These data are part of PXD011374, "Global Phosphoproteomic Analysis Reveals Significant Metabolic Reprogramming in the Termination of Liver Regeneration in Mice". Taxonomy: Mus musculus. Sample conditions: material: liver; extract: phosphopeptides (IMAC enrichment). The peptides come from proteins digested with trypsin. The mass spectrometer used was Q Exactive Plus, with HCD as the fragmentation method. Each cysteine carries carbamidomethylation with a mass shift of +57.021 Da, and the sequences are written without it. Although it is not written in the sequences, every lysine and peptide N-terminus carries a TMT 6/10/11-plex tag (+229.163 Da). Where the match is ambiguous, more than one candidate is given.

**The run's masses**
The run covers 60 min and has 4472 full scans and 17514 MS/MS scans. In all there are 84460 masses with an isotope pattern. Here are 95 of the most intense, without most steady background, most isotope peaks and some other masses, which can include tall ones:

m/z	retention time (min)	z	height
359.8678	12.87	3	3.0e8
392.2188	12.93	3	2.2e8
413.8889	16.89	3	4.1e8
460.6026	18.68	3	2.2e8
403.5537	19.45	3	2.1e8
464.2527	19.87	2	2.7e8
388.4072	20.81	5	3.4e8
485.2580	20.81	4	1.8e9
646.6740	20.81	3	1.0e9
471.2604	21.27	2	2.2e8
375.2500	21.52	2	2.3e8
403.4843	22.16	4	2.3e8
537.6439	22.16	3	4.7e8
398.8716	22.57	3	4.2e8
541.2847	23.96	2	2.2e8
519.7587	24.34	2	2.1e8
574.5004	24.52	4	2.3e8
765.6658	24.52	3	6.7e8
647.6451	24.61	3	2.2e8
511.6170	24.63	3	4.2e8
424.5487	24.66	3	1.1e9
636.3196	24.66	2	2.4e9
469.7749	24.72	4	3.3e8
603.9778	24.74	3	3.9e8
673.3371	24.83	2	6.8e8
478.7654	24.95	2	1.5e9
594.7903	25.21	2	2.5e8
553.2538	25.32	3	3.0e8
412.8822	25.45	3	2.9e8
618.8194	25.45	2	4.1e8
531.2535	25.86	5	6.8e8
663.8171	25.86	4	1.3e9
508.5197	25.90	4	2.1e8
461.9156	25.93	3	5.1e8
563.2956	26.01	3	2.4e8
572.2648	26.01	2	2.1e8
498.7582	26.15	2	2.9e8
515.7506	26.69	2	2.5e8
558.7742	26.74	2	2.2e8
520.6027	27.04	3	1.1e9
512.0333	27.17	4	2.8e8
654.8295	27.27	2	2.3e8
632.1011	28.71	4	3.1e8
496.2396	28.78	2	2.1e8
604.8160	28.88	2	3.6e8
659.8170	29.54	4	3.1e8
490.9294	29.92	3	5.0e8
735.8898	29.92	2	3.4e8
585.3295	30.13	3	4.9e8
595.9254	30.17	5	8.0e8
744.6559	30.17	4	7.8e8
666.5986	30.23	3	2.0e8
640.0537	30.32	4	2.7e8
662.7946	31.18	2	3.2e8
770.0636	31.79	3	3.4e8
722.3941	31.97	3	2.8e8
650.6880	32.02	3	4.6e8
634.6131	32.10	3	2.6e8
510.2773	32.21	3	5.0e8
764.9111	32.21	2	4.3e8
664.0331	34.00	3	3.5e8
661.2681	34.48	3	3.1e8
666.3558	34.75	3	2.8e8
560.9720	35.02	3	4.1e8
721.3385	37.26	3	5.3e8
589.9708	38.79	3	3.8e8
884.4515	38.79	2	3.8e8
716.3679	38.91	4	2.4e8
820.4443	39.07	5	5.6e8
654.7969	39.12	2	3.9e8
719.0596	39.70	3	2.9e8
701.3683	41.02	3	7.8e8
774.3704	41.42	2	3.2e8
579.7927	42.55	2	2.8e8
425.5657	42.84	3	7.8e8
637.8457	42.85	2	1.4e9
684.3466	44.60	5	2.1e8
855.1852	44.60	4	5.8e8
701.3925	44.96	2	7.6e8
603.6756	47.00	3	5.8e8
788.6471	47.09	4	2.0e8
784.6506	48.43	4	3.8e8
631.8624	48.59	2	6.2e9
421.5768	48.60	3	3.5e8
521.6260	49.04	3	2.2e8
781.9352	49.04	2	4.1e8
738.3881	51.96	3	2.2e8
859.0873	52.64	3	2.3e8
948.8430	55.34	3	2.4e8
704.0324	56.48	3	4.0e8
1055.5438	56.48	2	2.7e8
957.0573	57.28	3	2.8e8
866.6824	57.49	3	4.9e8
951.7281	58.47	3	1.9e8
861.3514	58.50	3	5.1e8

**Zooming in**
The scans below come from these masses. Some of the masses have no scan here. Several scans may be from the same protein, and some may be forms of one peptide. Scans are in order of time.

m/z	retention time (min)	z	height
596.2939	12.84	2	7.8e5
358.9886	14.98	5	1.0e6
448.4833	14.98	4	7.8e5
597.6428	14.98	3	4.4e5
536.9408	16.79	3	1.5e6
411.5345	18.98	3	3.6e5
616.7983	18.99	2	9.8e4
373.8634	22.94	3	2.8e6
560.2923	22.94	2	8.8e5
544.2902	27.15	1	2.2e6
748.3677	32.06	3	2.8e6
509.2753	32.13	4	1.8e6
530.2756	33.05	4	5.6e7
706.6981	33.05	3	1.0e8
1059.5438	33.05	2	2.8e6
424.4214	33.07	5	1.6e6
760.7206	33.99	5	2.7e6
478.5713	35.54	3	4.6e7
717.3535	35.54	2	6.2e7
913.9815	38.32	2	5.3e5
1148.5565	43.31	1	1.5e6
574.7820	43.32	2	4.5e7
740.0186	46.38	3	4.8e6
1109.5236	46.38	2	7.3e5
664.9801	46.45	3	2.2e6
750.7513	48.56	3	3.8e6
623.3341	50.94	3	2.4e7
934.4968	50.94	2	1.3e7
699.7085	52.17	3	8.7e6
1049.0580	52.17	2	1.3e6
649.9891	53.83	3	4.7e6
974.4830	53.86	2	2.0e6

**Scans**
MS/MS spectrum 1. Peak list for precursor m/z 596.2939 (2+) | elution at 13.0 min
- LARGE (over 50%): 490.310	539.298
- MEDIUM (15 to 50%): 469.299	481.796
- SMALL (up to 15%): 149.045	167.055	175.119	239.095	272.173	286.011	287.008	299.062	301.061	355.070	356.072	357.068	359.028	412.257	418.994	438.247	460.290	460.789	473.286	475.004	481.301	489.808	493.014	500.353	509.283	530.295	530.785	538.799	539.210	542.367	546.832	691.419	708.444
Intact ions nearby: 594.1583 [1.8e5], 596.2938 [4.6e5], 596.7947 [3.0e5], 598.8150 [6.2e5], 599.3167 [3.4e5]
What each peak is: -
Candidate sequences: no reliable match

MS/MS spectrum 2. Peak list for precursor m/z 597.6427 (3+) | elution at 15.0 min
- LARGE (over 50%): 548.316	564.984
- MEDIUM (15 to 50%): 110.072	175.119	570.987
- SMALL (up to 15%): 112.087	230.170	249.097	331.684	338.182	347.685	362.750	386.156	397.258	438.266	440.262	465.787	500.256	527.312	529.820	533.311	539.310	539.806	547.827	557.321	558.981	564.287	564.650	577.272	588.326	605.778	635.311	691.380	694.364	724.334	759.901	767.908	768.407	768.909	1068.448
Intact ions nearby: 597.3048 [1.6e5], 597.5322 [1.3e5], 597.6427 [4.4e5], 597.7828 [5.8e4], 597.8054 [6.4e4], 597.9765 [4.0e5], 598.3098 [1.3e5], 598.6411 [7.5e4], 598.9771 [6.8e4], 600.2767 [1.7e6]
What each peak is: [(110.072, "Imm-H"), (112.087, "Imm-R-NH3"), (175.119, "y1"), (230.170, "tag ion"), (362.750, "b2++"), (397.258, "b3-H3PO4++"), (465.787, "b4-H3PO4++"), (529.820, "b5-H3PO4++"), (564.984, "precursor-H3PO4+++"), (635.311, "y4"), (691.380, "b7-H3PO4++"), (759.901, "b8-H3PO4++")]
Candidate sequences:
1. KHS[+79.9663]HQWHHR, probability 99%

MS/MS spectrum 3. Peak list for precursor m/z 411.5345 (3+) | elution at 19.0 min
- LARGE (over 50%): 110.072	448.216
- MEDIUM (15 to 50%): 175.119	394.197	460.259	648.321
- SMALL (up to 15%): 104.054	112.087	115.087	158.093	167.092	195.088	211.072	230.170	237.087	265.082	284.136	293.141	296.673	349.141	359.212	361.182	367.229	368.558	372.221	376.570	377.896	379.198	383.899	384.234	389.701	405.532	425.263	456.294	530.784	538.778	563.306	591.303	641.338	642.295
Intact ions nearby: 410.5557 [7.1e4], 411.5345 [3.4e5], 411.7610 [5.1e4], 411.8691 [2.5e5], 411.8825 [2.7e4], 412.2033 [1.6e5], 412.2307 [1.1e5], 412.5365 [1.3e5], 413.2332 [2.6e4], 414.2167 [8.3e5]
What each peak is: [(104.054, "Imm-M"), (110.072, "Imm-H"), (112.087, "Imm-R-NH3"), (158.093, "y1-NH3"), (167.092, "internal-GH-CO"), (175.119, "y1"), (195.088, "internal-GH"), (230.170, "tag ion"), (284.136, "y5-H2O++"), (293.141, "y5++"), (359.212, "b1"), (361.182, "y3"), (405.532, "precursor-H2O+++"), (448.216, "y4"), (460.259, "b2"), (563.306, "a3"), (591.303, "b3"), (642.295, "y6"), (648.321, "b4")]
Candidate sequences:
1. ETMGHSADR, probability 99%

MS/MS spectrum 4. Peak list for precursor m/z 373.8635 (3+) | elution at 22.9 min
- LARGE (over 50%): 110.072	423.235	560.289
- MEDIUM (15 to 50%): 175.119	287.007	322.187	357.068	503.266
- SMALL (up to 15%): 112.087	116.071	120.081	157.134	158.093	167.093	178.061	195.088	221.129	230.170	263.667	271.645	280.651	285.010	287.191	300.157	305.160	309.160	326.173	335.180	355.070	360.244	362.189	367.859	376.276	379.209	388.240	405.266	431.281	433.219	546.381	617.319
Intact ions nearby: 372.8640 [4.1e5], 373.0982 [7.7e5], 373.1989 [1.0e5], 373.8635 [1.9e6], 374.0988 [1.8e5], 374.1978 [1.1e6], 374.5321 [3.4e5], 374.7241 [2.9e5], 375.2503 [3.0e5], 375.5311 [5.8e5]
What each peak is: [(110.072, "Imm-H"), (112.087, "Imm-R-NH3"), (120.081, "Imm-F"), (158.093, "y1-NH3"), (167.093, "internal-GH-CO"), (175.119, "y1"), (195.088, "internal-GH"), (230.170, "tag ion"), (271.645, "y4-H2O++"), (280.651, "y4++"), (287.191, "b1"), (300.157, "y5-H2O++"), (305.160, "y2-NH3"), (309.160, "y5++"), (322.187, "y2"), (360.244, "a2"), (367.859, "precursor-H2O+++"), (388.240, "b2"), (423.235, "y3"), (503.266, "b3"), (560.289, "b4"), (617.319, "y5")]
Candidate sequences:
1. GTDGHTFR, probability 99%

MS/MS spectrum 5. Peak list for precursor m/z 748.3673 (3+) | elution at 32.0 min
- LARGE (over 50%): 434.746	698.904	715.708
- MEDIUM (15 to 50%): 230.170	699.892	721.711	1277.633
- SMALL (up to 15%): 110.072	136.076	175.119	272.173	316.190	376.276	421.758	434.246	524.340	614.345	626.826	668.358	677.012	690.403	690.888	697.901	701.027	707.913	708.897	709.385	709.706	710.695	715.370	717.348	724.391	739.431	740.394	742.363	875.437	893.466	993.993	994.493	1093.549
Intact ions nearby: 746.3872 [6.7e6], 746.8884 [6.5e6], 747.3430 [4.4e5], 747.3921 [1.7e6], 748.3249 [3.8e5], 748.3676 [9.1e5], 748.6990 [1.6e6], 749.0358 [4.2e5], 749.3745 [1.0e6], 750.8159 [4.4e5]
What each peak is: [(175.119, "y1"), (230.170, "tag ion"), (316.190, "b4++"), (434.746, "b7-H3PO4++"), (614.345, "b4-NH3"), (626.826, "b11-H3PO4++"), (715.708, "precursor-H3PO4+++"), (742.363, "precursor-H2O+++"), (893.466, "y9"), (1093.549, "y11"), (1277.633, "y13")]
Candidate sequences:
1. GTSRPGT[+79.9663]PSAEAASTSSTLR, probability 90%

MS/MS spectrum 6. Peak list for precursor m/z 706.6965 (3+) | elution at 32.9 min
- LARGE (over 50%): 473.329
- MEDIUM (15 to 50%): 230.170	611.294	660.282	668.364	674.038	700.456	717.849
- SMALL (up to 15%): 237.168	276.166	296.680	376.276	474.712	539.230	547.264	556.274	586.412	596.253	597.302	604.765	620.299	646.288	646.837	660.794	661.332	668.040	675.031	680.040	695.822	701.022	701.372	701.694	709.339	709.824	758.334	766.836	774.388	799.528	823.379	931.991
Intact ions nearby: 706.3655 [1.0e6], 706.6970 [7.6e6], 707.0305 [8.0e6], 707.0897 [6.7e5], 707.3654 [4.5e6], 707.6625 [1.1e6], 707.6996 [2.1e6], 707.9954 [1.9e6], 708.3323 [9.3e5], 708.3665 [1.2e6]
What each peak is: [(230.170, "tag ion"), (237.168, "y2++"), (296.680, "b3-H3PO4++"), (376.276, "y1"), (473.329, "y2"), (474.712, "b5++"), (539.230, "b6++"), (547.264, "b7-H3PO4++"), (586.412, "y3"), (596.253, "b7++"), (611.294, "b8-H3PO4++"), (660.282, "b8++"), (674.038, "precursor-H3PO4+++"), (700.456, "y4"), (701.022, "precursor-NH3+++"), (709.824, "b9++"), (717.849, "b10-H3PO4++"), (766.836, "b10++"), (774.388, "b11-H3PO4++"), (799.528, "y5"), (823.379, "b11++")]
Candidate sequences:
1. HRS[+79.9663]EEENQVNLPK, probability 99%

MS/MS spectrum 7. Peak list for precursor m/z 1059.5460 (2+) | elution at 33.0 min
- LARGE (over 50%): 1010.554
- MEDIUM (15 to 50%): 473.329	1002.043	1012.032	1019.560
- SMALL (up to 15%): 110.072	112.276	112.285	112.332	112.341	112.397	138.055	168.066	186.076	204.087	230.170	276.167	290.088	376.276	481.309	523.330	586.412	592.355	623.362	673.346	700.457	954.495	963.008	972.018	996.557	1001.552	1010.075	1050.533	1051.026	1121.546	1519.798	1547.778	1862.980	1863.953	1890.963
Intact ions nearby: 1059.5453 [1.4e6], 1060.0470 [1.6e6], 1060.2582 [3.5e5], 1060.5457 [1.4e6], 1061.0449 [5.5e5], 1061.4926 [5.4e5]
Same neutral mass as scan 6, in a different charge state and at about the same time. Recurring here: that scan's y1, y2, y3 and y4.
What each peak is: [(110.072, "Imm-H"), (230.170, "tag ion"), (376.276, "y1"), (473.329, "y2"), (523.330, "b2"), (586.412, "y3"), (592.355, "b3-H3PO4"), (700.457, "y4"), (1010.554, "precursor-H3PO4++"), (1050.533, "precursor-H2O++"), (1051.026, "precursor-NH3++"), (1547.778, "b11-H3PO4")]
Candidate sequences:
1. HRS[+79.9663]EEENQVNLPK, probability 99%

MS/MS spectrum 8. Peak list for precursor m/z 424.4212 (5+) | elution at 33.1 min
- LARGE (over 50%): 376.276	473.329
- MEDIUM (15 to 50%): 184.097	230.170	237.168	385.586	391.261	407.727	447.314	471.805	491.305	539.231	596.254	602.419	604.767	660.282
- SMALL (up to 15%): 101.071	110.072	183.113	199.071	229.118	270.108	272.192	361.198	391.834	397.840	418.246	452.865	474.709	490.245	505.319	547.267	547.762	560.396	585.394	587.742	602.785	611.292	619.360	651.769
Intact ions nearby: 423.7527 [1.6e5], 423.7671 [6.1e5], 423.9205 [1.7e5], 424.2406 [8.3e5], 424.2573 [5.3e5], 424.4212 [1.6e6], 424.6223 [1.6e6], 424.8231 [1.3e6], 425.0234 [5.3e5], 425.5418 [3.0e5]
Same neutral mass as scan 6, in a different charge state and at about the same time. The peaks in common include that scan's b5++, b6++, b7++, b8++, y1, y2 and y2++.
What each peak is: [(101.071, "Imm-Q"), (110.072, "Imm-H"), (230.170, "tag ion"), (237.168, "y2++"), (361.198, "b4-H3PO4++"), (376.276, "y1"), (397.840, "b7+++"), (473.329, "y2"), (474.709, "b5++"), (490.245, "b6-H3PO4++"), (505.319, "b2-H2O"), (539.231, "b6++"), (547.267, "b7-H3PO4++"), (587.742, "b7-NH3++"), (596.254, "b7++"), (611.292, "b8-H3PO4++"), (651.769, "b8-NH3++"), (660.282, "b8++")]
Candidate sequences:
1. HRS[+79.9663]EEENQVNLPK, probability 99%

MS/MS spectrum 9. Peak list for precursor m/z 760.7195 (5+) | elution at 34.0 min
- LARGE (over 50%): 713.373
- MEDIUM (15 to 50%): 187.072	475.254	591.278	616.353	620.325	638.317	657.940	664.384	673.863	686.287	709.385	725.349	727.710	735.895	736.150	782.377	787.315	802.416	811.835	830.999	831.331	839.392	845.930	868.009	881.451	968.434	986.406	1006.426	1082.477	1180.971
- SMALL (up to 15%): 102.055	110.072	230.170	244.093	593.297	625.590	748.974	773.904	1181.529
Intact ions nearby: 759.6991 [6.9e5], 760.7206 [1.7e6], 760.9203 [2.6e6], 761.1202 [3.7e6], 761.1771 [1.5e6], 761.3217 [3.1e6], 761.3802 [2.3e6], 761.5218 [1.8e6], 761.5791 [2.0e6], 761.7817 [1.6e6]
What each peak is: [(102.055, "Imm-E"), (110.072, "Imm-H"), (187.072, "internal-GE"), (230.170, "tag ion"), (244.093, "internal-EN"), (475.254, "b2"), (625.590, "y18+++"), (638.317, "b3"), (657.940, "y19+++"), (686.287, "y13++"), (725.349, "b4"), (748.974, "y22+++"), (782.377, "b5"), (787.315, "y23+++"), (811.835, "y16++"), (830.999, "y24+++"), (831.331, "y24+++ isotope"), (839.392, "b6"), (968.434, "b7"), (986.406, "y19++"), (1006.426, "y8"), (1082.477, "b8")]
Candidate sequences:
1. NMYSGGENVQMN[+0.9840]GDTPHDGGHGGGGHGDCEELQR, probability 65%
2. NMYSGGENVQMNGDTPHDGGHGGGGHGDCEELQR isolated at M+1, probability 20%
The 1 Da shift has two readings: isotope or deamidation.

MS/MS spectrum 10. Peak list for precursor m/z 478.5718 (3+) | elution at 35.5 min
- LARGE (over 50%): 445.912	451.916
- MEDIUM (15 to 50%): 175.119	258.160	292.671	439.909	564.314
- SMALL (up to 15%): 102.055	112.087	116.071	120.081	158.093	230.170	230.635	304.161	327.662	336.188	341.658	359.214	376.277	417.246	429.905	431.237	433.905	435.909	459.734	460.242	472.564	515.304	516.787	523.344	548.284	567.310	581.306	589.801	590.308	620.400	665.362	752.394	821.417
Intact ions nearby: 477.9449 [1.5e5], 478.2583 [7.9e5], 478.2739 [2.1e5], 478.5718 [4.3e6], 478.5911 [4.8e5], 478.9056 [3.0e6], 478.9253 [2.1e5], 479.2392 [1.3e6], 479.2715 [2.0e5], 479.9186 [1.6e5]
What each peak is: [(102.055, "Imm-E"), (112.087, "Imm-R-NH3"), (120.081, "Imm-F"), (158.093, "y1-NH3"), (175.119, "y1"), (230.170, "tag ion"), (258.160, "b2++"), (292.671, "b3-H3PO4++"), (304.161, "y2"), (336.188, "b4-H3PO4++"), (341.658, "b3++"), (359.214, "b1"), (417.246, "y3"), (445.912, "precursor-H3PO4+++"), (460.242, "b6-H3PO4++"), (472.564, "precursor-H2O+++"), (516.787, "b7-H3PO4++"), (564.314, "y4"), (581.306, "b8-H3PO4++"), (665.362, "y5"), (752.394, "y6"), (821.417, "y7-H3PO4")]
Candidate sequences:
1. ERS[+79.9663]STFLER, probability 98%

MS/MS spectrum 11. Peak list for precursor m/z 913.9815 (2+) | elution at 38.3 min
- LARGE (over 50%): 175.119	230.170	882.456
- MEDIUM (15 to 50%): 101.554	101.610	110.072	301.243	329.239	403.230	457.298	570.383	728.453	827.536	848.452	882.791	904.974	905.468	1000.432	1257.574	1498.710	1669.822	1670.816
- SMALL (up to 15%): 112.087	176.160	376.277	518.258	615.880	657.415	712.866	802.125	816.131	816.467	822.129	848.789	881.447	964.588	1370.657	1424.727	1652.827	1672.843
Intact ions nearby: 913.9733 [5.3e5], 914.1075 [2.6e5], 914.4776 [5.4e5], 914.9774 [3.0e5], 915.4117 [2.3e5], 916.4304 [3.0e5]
What each peak is: [(110.072, "Imm-H"), (112.087, "Imm-R-NH3"), (175.119, "y1"), (230.170, "tag ion"), (301.243, "a1"), (329.239, "b1"), (403.230, "y3"), (457.298, "b2"), (518.258, "y4"), (570.383, "b3"), (657.415, "b4"), (712.866, "b11++"), (728.453, "b5"), (904.974, "precursor-H2O++"), (905.468, "precursor-NH3++"), (964.588, "b7"), (1000.432, "y8"), (1257.574, "y11"), (1370.657, "y12"), (1424.727, "b11"), (1498.710, "y13"), (1652.827, "b13")]
Candidate sequences:
1. VQISAVHSEEDIDR, probability 99%

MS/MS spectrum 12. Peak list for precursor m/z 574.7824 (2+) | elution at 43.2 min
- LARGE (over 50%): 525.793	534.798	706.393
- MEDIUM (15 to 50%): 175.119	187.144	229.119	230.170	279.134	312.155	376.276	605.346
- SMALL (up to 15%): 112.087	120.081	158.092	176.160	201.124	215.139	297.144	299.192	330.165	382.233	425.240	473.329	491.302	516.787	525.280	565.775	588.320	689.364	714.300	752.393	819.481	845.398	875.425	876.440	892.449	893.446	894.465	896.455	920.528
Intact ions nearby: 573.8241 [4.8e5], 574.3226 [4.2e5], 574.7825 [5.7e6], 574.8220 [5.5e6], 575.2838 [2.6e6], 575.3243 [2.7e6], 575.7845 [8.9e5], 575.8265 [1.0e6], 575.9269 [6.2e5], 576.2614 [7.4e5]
What each peak is: [(112.087, "Imm-R-NH3"), (120.081, "Imm-F"), (158.092, "y1-NH3"), (175.119, "y1"), (230.170, "tag ion"), (525.793, "precursor-H3PO4++"), (565.775, "precursor-H2O++"), (714.300, "b4-H2O"), (752.393, "y6"), (845.398, "b5")]
Candidate sequences:
1. S[+79.9663]STFLER, probability 98%

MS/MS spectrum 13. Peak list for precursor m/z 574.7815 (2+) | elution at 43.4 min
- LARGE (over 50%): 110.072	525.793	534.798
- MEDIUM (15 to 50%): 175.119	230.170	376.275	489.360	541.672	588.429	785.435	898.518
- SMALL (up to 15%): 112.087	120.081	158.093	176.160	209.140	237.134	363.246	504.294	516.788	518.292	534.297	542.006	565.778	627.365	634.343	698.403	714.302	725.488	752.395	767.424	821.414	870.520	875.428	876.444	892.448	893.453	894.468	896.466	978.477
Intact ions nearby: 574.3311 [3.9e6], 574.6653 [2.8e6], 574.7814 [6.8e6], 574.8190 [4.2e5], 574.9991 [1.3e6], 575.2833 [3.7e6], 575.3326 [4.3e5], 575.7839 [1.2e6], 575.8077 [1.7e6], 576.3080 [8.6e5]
What each peak is: [(112.087, "Imm-R-NH3"), (120.081, "Imm-F"), (158.093, "y1-NH3"), (175.119, "y1"), (230.170, "tag ion"), (525.793, "precursor-H3PO4++"), (565.778, "precursor-H2O++"), (634.343, "b4-H3PO4"), (714.302, "b4-H2O"), (752.395, "y6")]
Candidate sequences:
1. S[+79.9663]STFLER, probability 95%

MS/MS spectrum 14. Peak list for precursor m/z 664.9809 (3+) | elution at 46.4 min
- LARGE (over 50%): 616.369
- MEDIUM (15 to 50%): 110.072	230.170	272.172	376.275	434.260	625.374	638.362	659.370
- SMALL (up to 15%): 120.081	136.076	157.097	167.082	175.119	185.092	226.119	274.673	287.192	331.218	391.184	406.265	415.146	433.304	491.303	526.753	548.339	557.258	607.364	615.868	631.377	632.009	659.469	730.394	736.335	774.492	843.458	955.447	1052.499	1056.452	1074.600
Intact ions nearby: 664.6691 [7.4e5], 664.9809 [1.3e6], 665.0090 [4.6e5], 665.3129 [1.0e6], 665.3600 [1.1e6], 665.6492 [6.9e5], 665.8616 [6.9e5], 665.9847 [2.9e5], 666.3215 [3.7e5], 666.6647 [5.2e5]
What each peak is: [(120.081, "Imm-F"), (175.119, "y1"), (230.170, "tag ion"), (272.172, "y2"), (287.192, "b1"), (406.265, "a2"), (415.146, "internal-PSDD"), (434.260, "b2"), (526.753, "y10-H3PO4++"), (631.377, "a4"), (638.362, "y6-H3PO4"), (659.370, "b4"), (736.335, "y6"), (843.458, "b6"), (955.447, "y9-H3PO4"), (1052.499, "y10-H3PO4")]
Candidate sequences:
1. GFPQPSPSDDPSLS[+79.9663]PR, probability 75%
2. GFPQPSPSDDPS[+79.9663]LSPR, probability 25%
Positional isomers that this scan does not fully resolve.

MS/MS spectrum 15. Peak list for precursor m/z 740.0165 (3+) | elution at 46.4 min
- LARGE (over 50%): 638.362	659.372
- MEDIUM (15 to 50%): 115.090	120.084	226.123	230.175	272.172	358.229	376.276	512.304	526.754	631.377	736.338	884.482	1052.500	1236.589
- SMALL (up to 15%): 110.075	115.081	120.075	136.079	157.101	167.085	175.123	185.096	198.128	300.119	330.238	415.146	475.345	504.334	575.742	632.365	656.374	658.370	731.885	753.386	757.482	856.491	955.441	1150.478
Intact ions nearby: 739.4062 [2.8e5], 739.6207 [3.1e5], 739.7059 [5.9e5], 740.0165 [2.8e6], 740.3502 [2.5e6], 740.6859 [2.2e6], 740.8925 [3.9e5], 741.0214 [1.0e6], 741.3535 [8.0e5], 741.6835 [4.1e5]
What each peak is: [(272.172, "y2"), (300.119, "internal-PSD"), (358.229, "b1"), (415.146, "internal-PSDD"), (512.304, "b3"), (526.754, "y10-H3PO4++"), (575.742, "y10++"), (631.377, "a4"), (638.362, "y6-H3PO4"), (659.372, "b4"), (736.338, "y6"), (753.386, "y7-H3PO4"), (856.491, "a6"), (884.482, "b6"), (955.441, "y9-H3PO4"), (1052.500, "y10-H3PO4"), (1150.478, "y10"), (1236.589, "y12-H3PO4")]
Candidate sequences:
1. QPGFPQPSPSDDPSLS[+79.9663]PR, probability 90%
2. QPGFPQPSPSDDPS[+79.9663]LSPR, probability 5%
Positional isomers that this scan does not fully resolve.

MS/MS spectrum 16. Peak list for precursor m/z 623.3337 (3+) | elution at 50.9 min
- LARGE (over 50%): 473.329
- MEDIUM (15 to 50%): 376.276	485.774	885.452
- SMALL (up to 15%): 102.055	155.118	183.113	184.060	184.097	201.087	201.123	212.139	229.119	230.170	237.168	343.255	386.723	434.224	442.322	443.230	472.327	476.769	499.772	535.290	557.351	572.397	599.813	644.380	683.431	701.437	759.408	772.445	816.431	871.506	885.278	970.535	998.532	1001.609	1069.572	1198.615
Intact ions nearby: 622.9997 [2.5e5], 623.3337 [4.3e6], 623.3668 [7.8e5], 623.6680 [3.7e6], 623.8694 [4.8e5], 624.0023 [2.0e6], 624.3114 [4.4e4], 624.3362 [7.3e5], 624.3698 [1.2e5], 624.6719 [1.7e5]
What each peak is: [(102.055, "Imm-E"), (201.087, "internal-AE"), (201.123, "internal-EV-CO"), (229.119, "internal-EV"), (230.170, "tag ion"), (237.168, "y2++"), (343.255, "b1"), (376.276, "y1"), (442.322, "b2"), (473.329, "y2"), (557.351, "b3"), (572.397, "y3"), (644.380, "b4"), (683.431, "y4-H2O"), (701.437, "y4"), (759.408, "b5"), (816.431, "b6"), (885.452, "b7-H3PO4"), (998.532, "b8-H3PO4"), (1069.572, "b9-H3PO4"), (1198.615, "b10-H3PO4")]
Candidate sequences:
1. LVDSDGS[+79.9663]LAEVPK, probability 99%

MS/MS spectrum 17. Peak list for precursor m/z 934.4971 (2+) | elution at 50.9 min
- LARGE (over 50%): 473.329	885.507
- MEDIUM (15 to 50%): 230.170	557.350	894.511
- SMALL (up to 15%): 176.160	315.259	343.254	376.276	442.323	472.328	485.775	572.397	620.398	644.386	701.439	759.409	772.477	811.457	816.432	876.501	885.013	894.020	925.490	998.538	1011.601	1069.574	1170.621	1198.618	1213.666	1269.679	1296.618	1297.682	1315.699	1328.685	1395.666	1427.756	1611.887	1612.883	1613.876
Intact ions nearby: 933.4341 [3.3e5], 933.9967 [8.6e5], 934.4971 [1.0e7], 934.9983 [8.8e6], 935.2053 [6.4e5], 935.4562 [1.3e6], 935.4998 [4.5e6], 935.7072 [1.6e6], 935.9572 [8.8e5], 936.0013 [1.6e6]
Same neutral mass as scan 16, in a different charge state and at about the same time. Shared peaks include scan 16's b3, b4, b5, b6, y1, y2, y3 and y4.
What each peak is: [(230.170, "tag ion"), (315.259, "a1"), (343.254, "b1"), (376.276, "y1"), (442.323, "b2"), (473.329, "y2"), (557.350, "b3"), (572.397, "y3"), (644.386, "b4"), (701.439, "y4"), (759.409, "b5"), (772.477, "y5"), (816.432, "b6"), (885.507, "precursor-H3PO4++"), (925.490, "precursor-H2O++"), (998.538, "b8-H3PO4"), (1011.601, "y8-H3PO4"), (1069.574, "b9-H3PO4"), (1198.618, "b10-H3PO4"), (1213.666, "y10-H3PO4"), (1297.682, "b11-H3PO4"), (1328.685, "y11-H3PO4"), (1395.666, "b11"), (1427.756, "y12-H3PO4")]
Candidate sequences:
1. LVDSDGS[+79.9663]LAEVPK, probability 99%

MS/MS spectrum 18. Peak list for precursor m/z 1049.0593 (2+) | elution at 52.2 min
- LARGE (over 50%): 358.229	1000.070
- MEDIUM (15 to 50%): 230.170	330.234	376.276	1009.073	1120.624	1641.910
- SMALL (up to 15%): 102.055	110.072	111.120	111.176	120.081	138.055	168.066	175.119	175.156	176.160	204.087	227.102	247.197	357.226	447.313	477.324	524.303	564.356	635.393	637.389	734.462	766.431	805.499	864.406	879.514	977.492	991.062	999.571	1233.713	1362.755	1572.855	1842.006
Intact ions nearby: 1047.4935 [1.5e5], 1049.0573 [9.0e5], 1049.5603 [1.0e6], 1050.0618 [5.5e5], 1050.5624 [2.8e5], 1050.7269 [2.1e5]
What each peak is: [(102.055, "Imm-E"), (230.170, "tag ion"), (330.234, "a1"), (358.229, "b1"), (376.276, "y1"), (477.324, "y2"), (524.303, "b3-H3PO4"), (564.356, "y3"), (635.393, "y4"), (637.389, "b4-H3PO4"), (734.462, "y5"), (766.431, "b5-H3PO4"), (805.499, "y6"), (864.406, "b5"), (879.514, "b6-H3PO4"), (977.492, "b6"), (1000.070, "precursor-H3PO4++"), (1120.624, "y9"), (1233.713, "y10"), (1362.755, "y11"), (1641.910, "y14-H3PO4")]
Candidate sequences:
1. QPS[+79.9663]IELPSMAVASTK, probability 99%

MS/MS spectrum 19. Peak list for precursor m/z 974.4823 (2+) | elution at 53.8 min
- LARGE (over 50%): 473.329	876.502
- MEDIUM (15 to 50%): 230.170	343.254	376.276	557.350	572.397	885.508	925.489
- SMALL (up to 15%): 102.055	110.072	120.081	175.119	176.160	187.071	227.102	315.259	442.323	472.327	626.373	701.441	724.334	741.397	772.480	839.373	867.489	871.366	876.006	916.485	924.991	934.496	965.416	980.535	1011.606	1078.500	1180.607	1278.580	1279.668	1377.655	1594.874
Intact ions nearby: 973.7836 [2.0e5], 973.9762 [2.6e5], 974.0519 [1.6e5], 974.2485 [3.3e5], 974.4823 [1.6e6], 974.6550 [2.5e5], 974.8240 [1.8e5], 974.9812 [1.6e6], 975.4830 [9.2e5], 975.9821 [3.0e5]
Compared with scan 17, this peptide measures about 79.97 Da heavier. The peaks in common include scan 17's b1, b2, b3, y1, y2, y3, y4 and y5. Moved by the same mass: scan 17's b5 to 839.373.
What each peak is: [(102.055, "Imm-E"), (230.170, "tag ion"), (315.259, "a1"), (343.254, "b1"), (376.276, "y1"), (442.323, "b2"), (473.329, "y2"), (557.350, "b3"), (572.397, "y3"), (626.373, "b4-H3PO4"), (701.441, "y4"), (741.397, "b5-H3PO4"), (772.480, "y5"), (839.373, "b5"), (925.489, "precursor-H3PO4++"), (965.416, "b7-H3PO4"), (1011.606, "y8-H3PO4"), (1078.500, "b8-H3PO4"), (1278.580, "b10-H3PO4"), (1377.655, "b11-H3PO4")]
Candidate sequences:
1. LVDS[+79.9663]DGS[+79.9663]LAEVPK, probability 99%

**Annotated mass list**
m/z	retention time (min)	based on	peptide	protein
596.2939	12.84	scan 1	unassigned	-
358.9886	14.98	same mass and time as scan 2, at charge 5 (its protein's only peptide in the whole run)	KHS[+79.9663]HQWHHR	Slc39a10 (rests on one peptide)
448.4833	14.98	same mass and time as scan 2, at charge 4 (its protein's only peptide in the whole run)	KHS[+79.9663]HQWHHR	Slc39a10 (rests on one peptide)
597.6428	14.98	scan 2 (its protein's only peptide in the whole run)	KHS[+79.9663]HQWHHR	Slc39a10 (rests on one peptide)
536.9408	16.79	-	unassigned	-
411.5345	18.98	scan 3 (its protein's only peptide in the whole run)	ETMGHSADR	Hadhb (rests on one peptide)
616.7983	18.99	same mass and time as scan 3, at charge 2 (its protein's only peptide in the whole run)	ETMGHSADR	Hadhb (rests on one peptide)
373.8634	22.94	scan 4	GTDGHTFR	Entpd5
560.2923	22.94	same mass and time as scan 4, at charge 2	GTDGHTFR	Entpd5
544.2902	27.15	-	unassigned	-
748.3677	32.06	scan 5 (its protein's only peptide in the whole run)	GTSRPGT[+79.9663]PSAEAASTSSTLR	Gtf2f1 (rests on one peptide)
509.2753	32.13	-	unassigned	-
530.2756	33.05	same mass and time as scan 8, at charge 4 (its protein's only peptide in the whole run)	HRS[+79.9663]EEENQVNLPK	Gch1 (rests on one peptide)
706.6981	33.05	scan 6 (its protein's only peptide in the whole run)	HRS[+79.9663]EEENQVNLPK	Gch1 (rests on one peptide)
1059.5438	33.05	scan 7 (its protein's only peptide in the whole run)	HRS[+79.9663]EEENQVNLPK	Gch1 (rests on one peptide)
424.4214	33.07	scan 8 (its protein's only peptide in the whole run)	HRS[+79.9663]EEENQVNLPK	Gch1 (rests on one peptide)
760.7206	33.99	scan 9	NMYSGGENVQMN[+0.9840]GDTPHDGGHGGGGHGDCEELQR (uncertain)	Slc4a4
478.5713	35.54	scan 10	ERS[+79.9663]STFLER	Slc4a4
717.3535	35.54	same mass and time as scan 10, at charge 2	ERS[+79.9663]STFLER	Slc4a4
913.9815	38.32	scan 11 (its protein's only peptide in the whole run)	VQISAVHSEEDIDR	Gcat (rests on one peptide)
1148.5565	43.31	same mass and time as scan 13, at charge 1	S[+79.9663]STFLER	Slc4a4
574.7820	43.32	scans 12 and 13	S[+79.9663]STFLER	Slc4a4
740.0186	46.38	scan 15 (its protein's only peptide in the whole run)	QPGFPQPSPSDDPSLS[+79.9663]PR (site uncertain)	Ppp1r14a (rests on one peptide)
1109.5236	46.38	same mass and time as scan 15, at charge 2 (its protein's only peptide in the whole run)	QPGFPQPSPSDDPSLS[+79.9663]PR (site uncertain)	Ppp1r14a (rests on one peptide)
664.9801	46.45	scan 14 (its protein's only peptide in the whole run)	GFPQPSPSDDPSLS[+79.9663]PR (site uncertain)	Ppp1r14a (rests on one peptide)
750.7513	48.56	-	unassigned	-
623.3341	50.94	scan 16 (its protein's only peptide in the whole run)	LVDSDGS[+79.9663]LAEVPK	Steap3 (rests on one peptide)
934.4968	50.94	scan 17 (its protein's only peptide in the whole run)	LVDSDGS[+79.9663]LAEVPK	Steap3 (rests on one peptide)
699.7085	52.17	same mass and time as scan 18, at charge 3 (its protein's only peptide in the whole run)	QPS[+79.9663]IELPSMAVASTK	Lsp1 (rests on one peptide)
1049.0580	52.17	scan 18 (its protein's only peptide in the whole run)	QPS[+79.9663]IELPSMAVASTK	Lsp1 (rests on one peptide)
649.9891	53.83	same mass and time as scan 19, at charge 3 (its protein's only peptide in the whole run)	LVDS[+79.9663]DGS[+79.9663]LAEVPK	Steap3 (rests on one peptide)
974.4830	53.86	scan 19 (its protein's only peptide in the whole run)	LVDS[+79.9663]DGS[+79.9663]LAEVPK	Steap3 (rests on one peptide)

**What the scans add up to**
- Scans 9, 10, 12 and 13: 3 peptides of Electrogenic sodium bicarbonate cotransporter 1 (Slc4a4, O88343). These scans cover residues 405-438 and 1067-1075 of its 1079 residues.
- Scans 14 and 15: 2 peptides of Protein phosphatase 1 regulatory subunit 14A (Ppp1r14a, Q91VC7). These scans cover residues 121-138 of its 147 residues.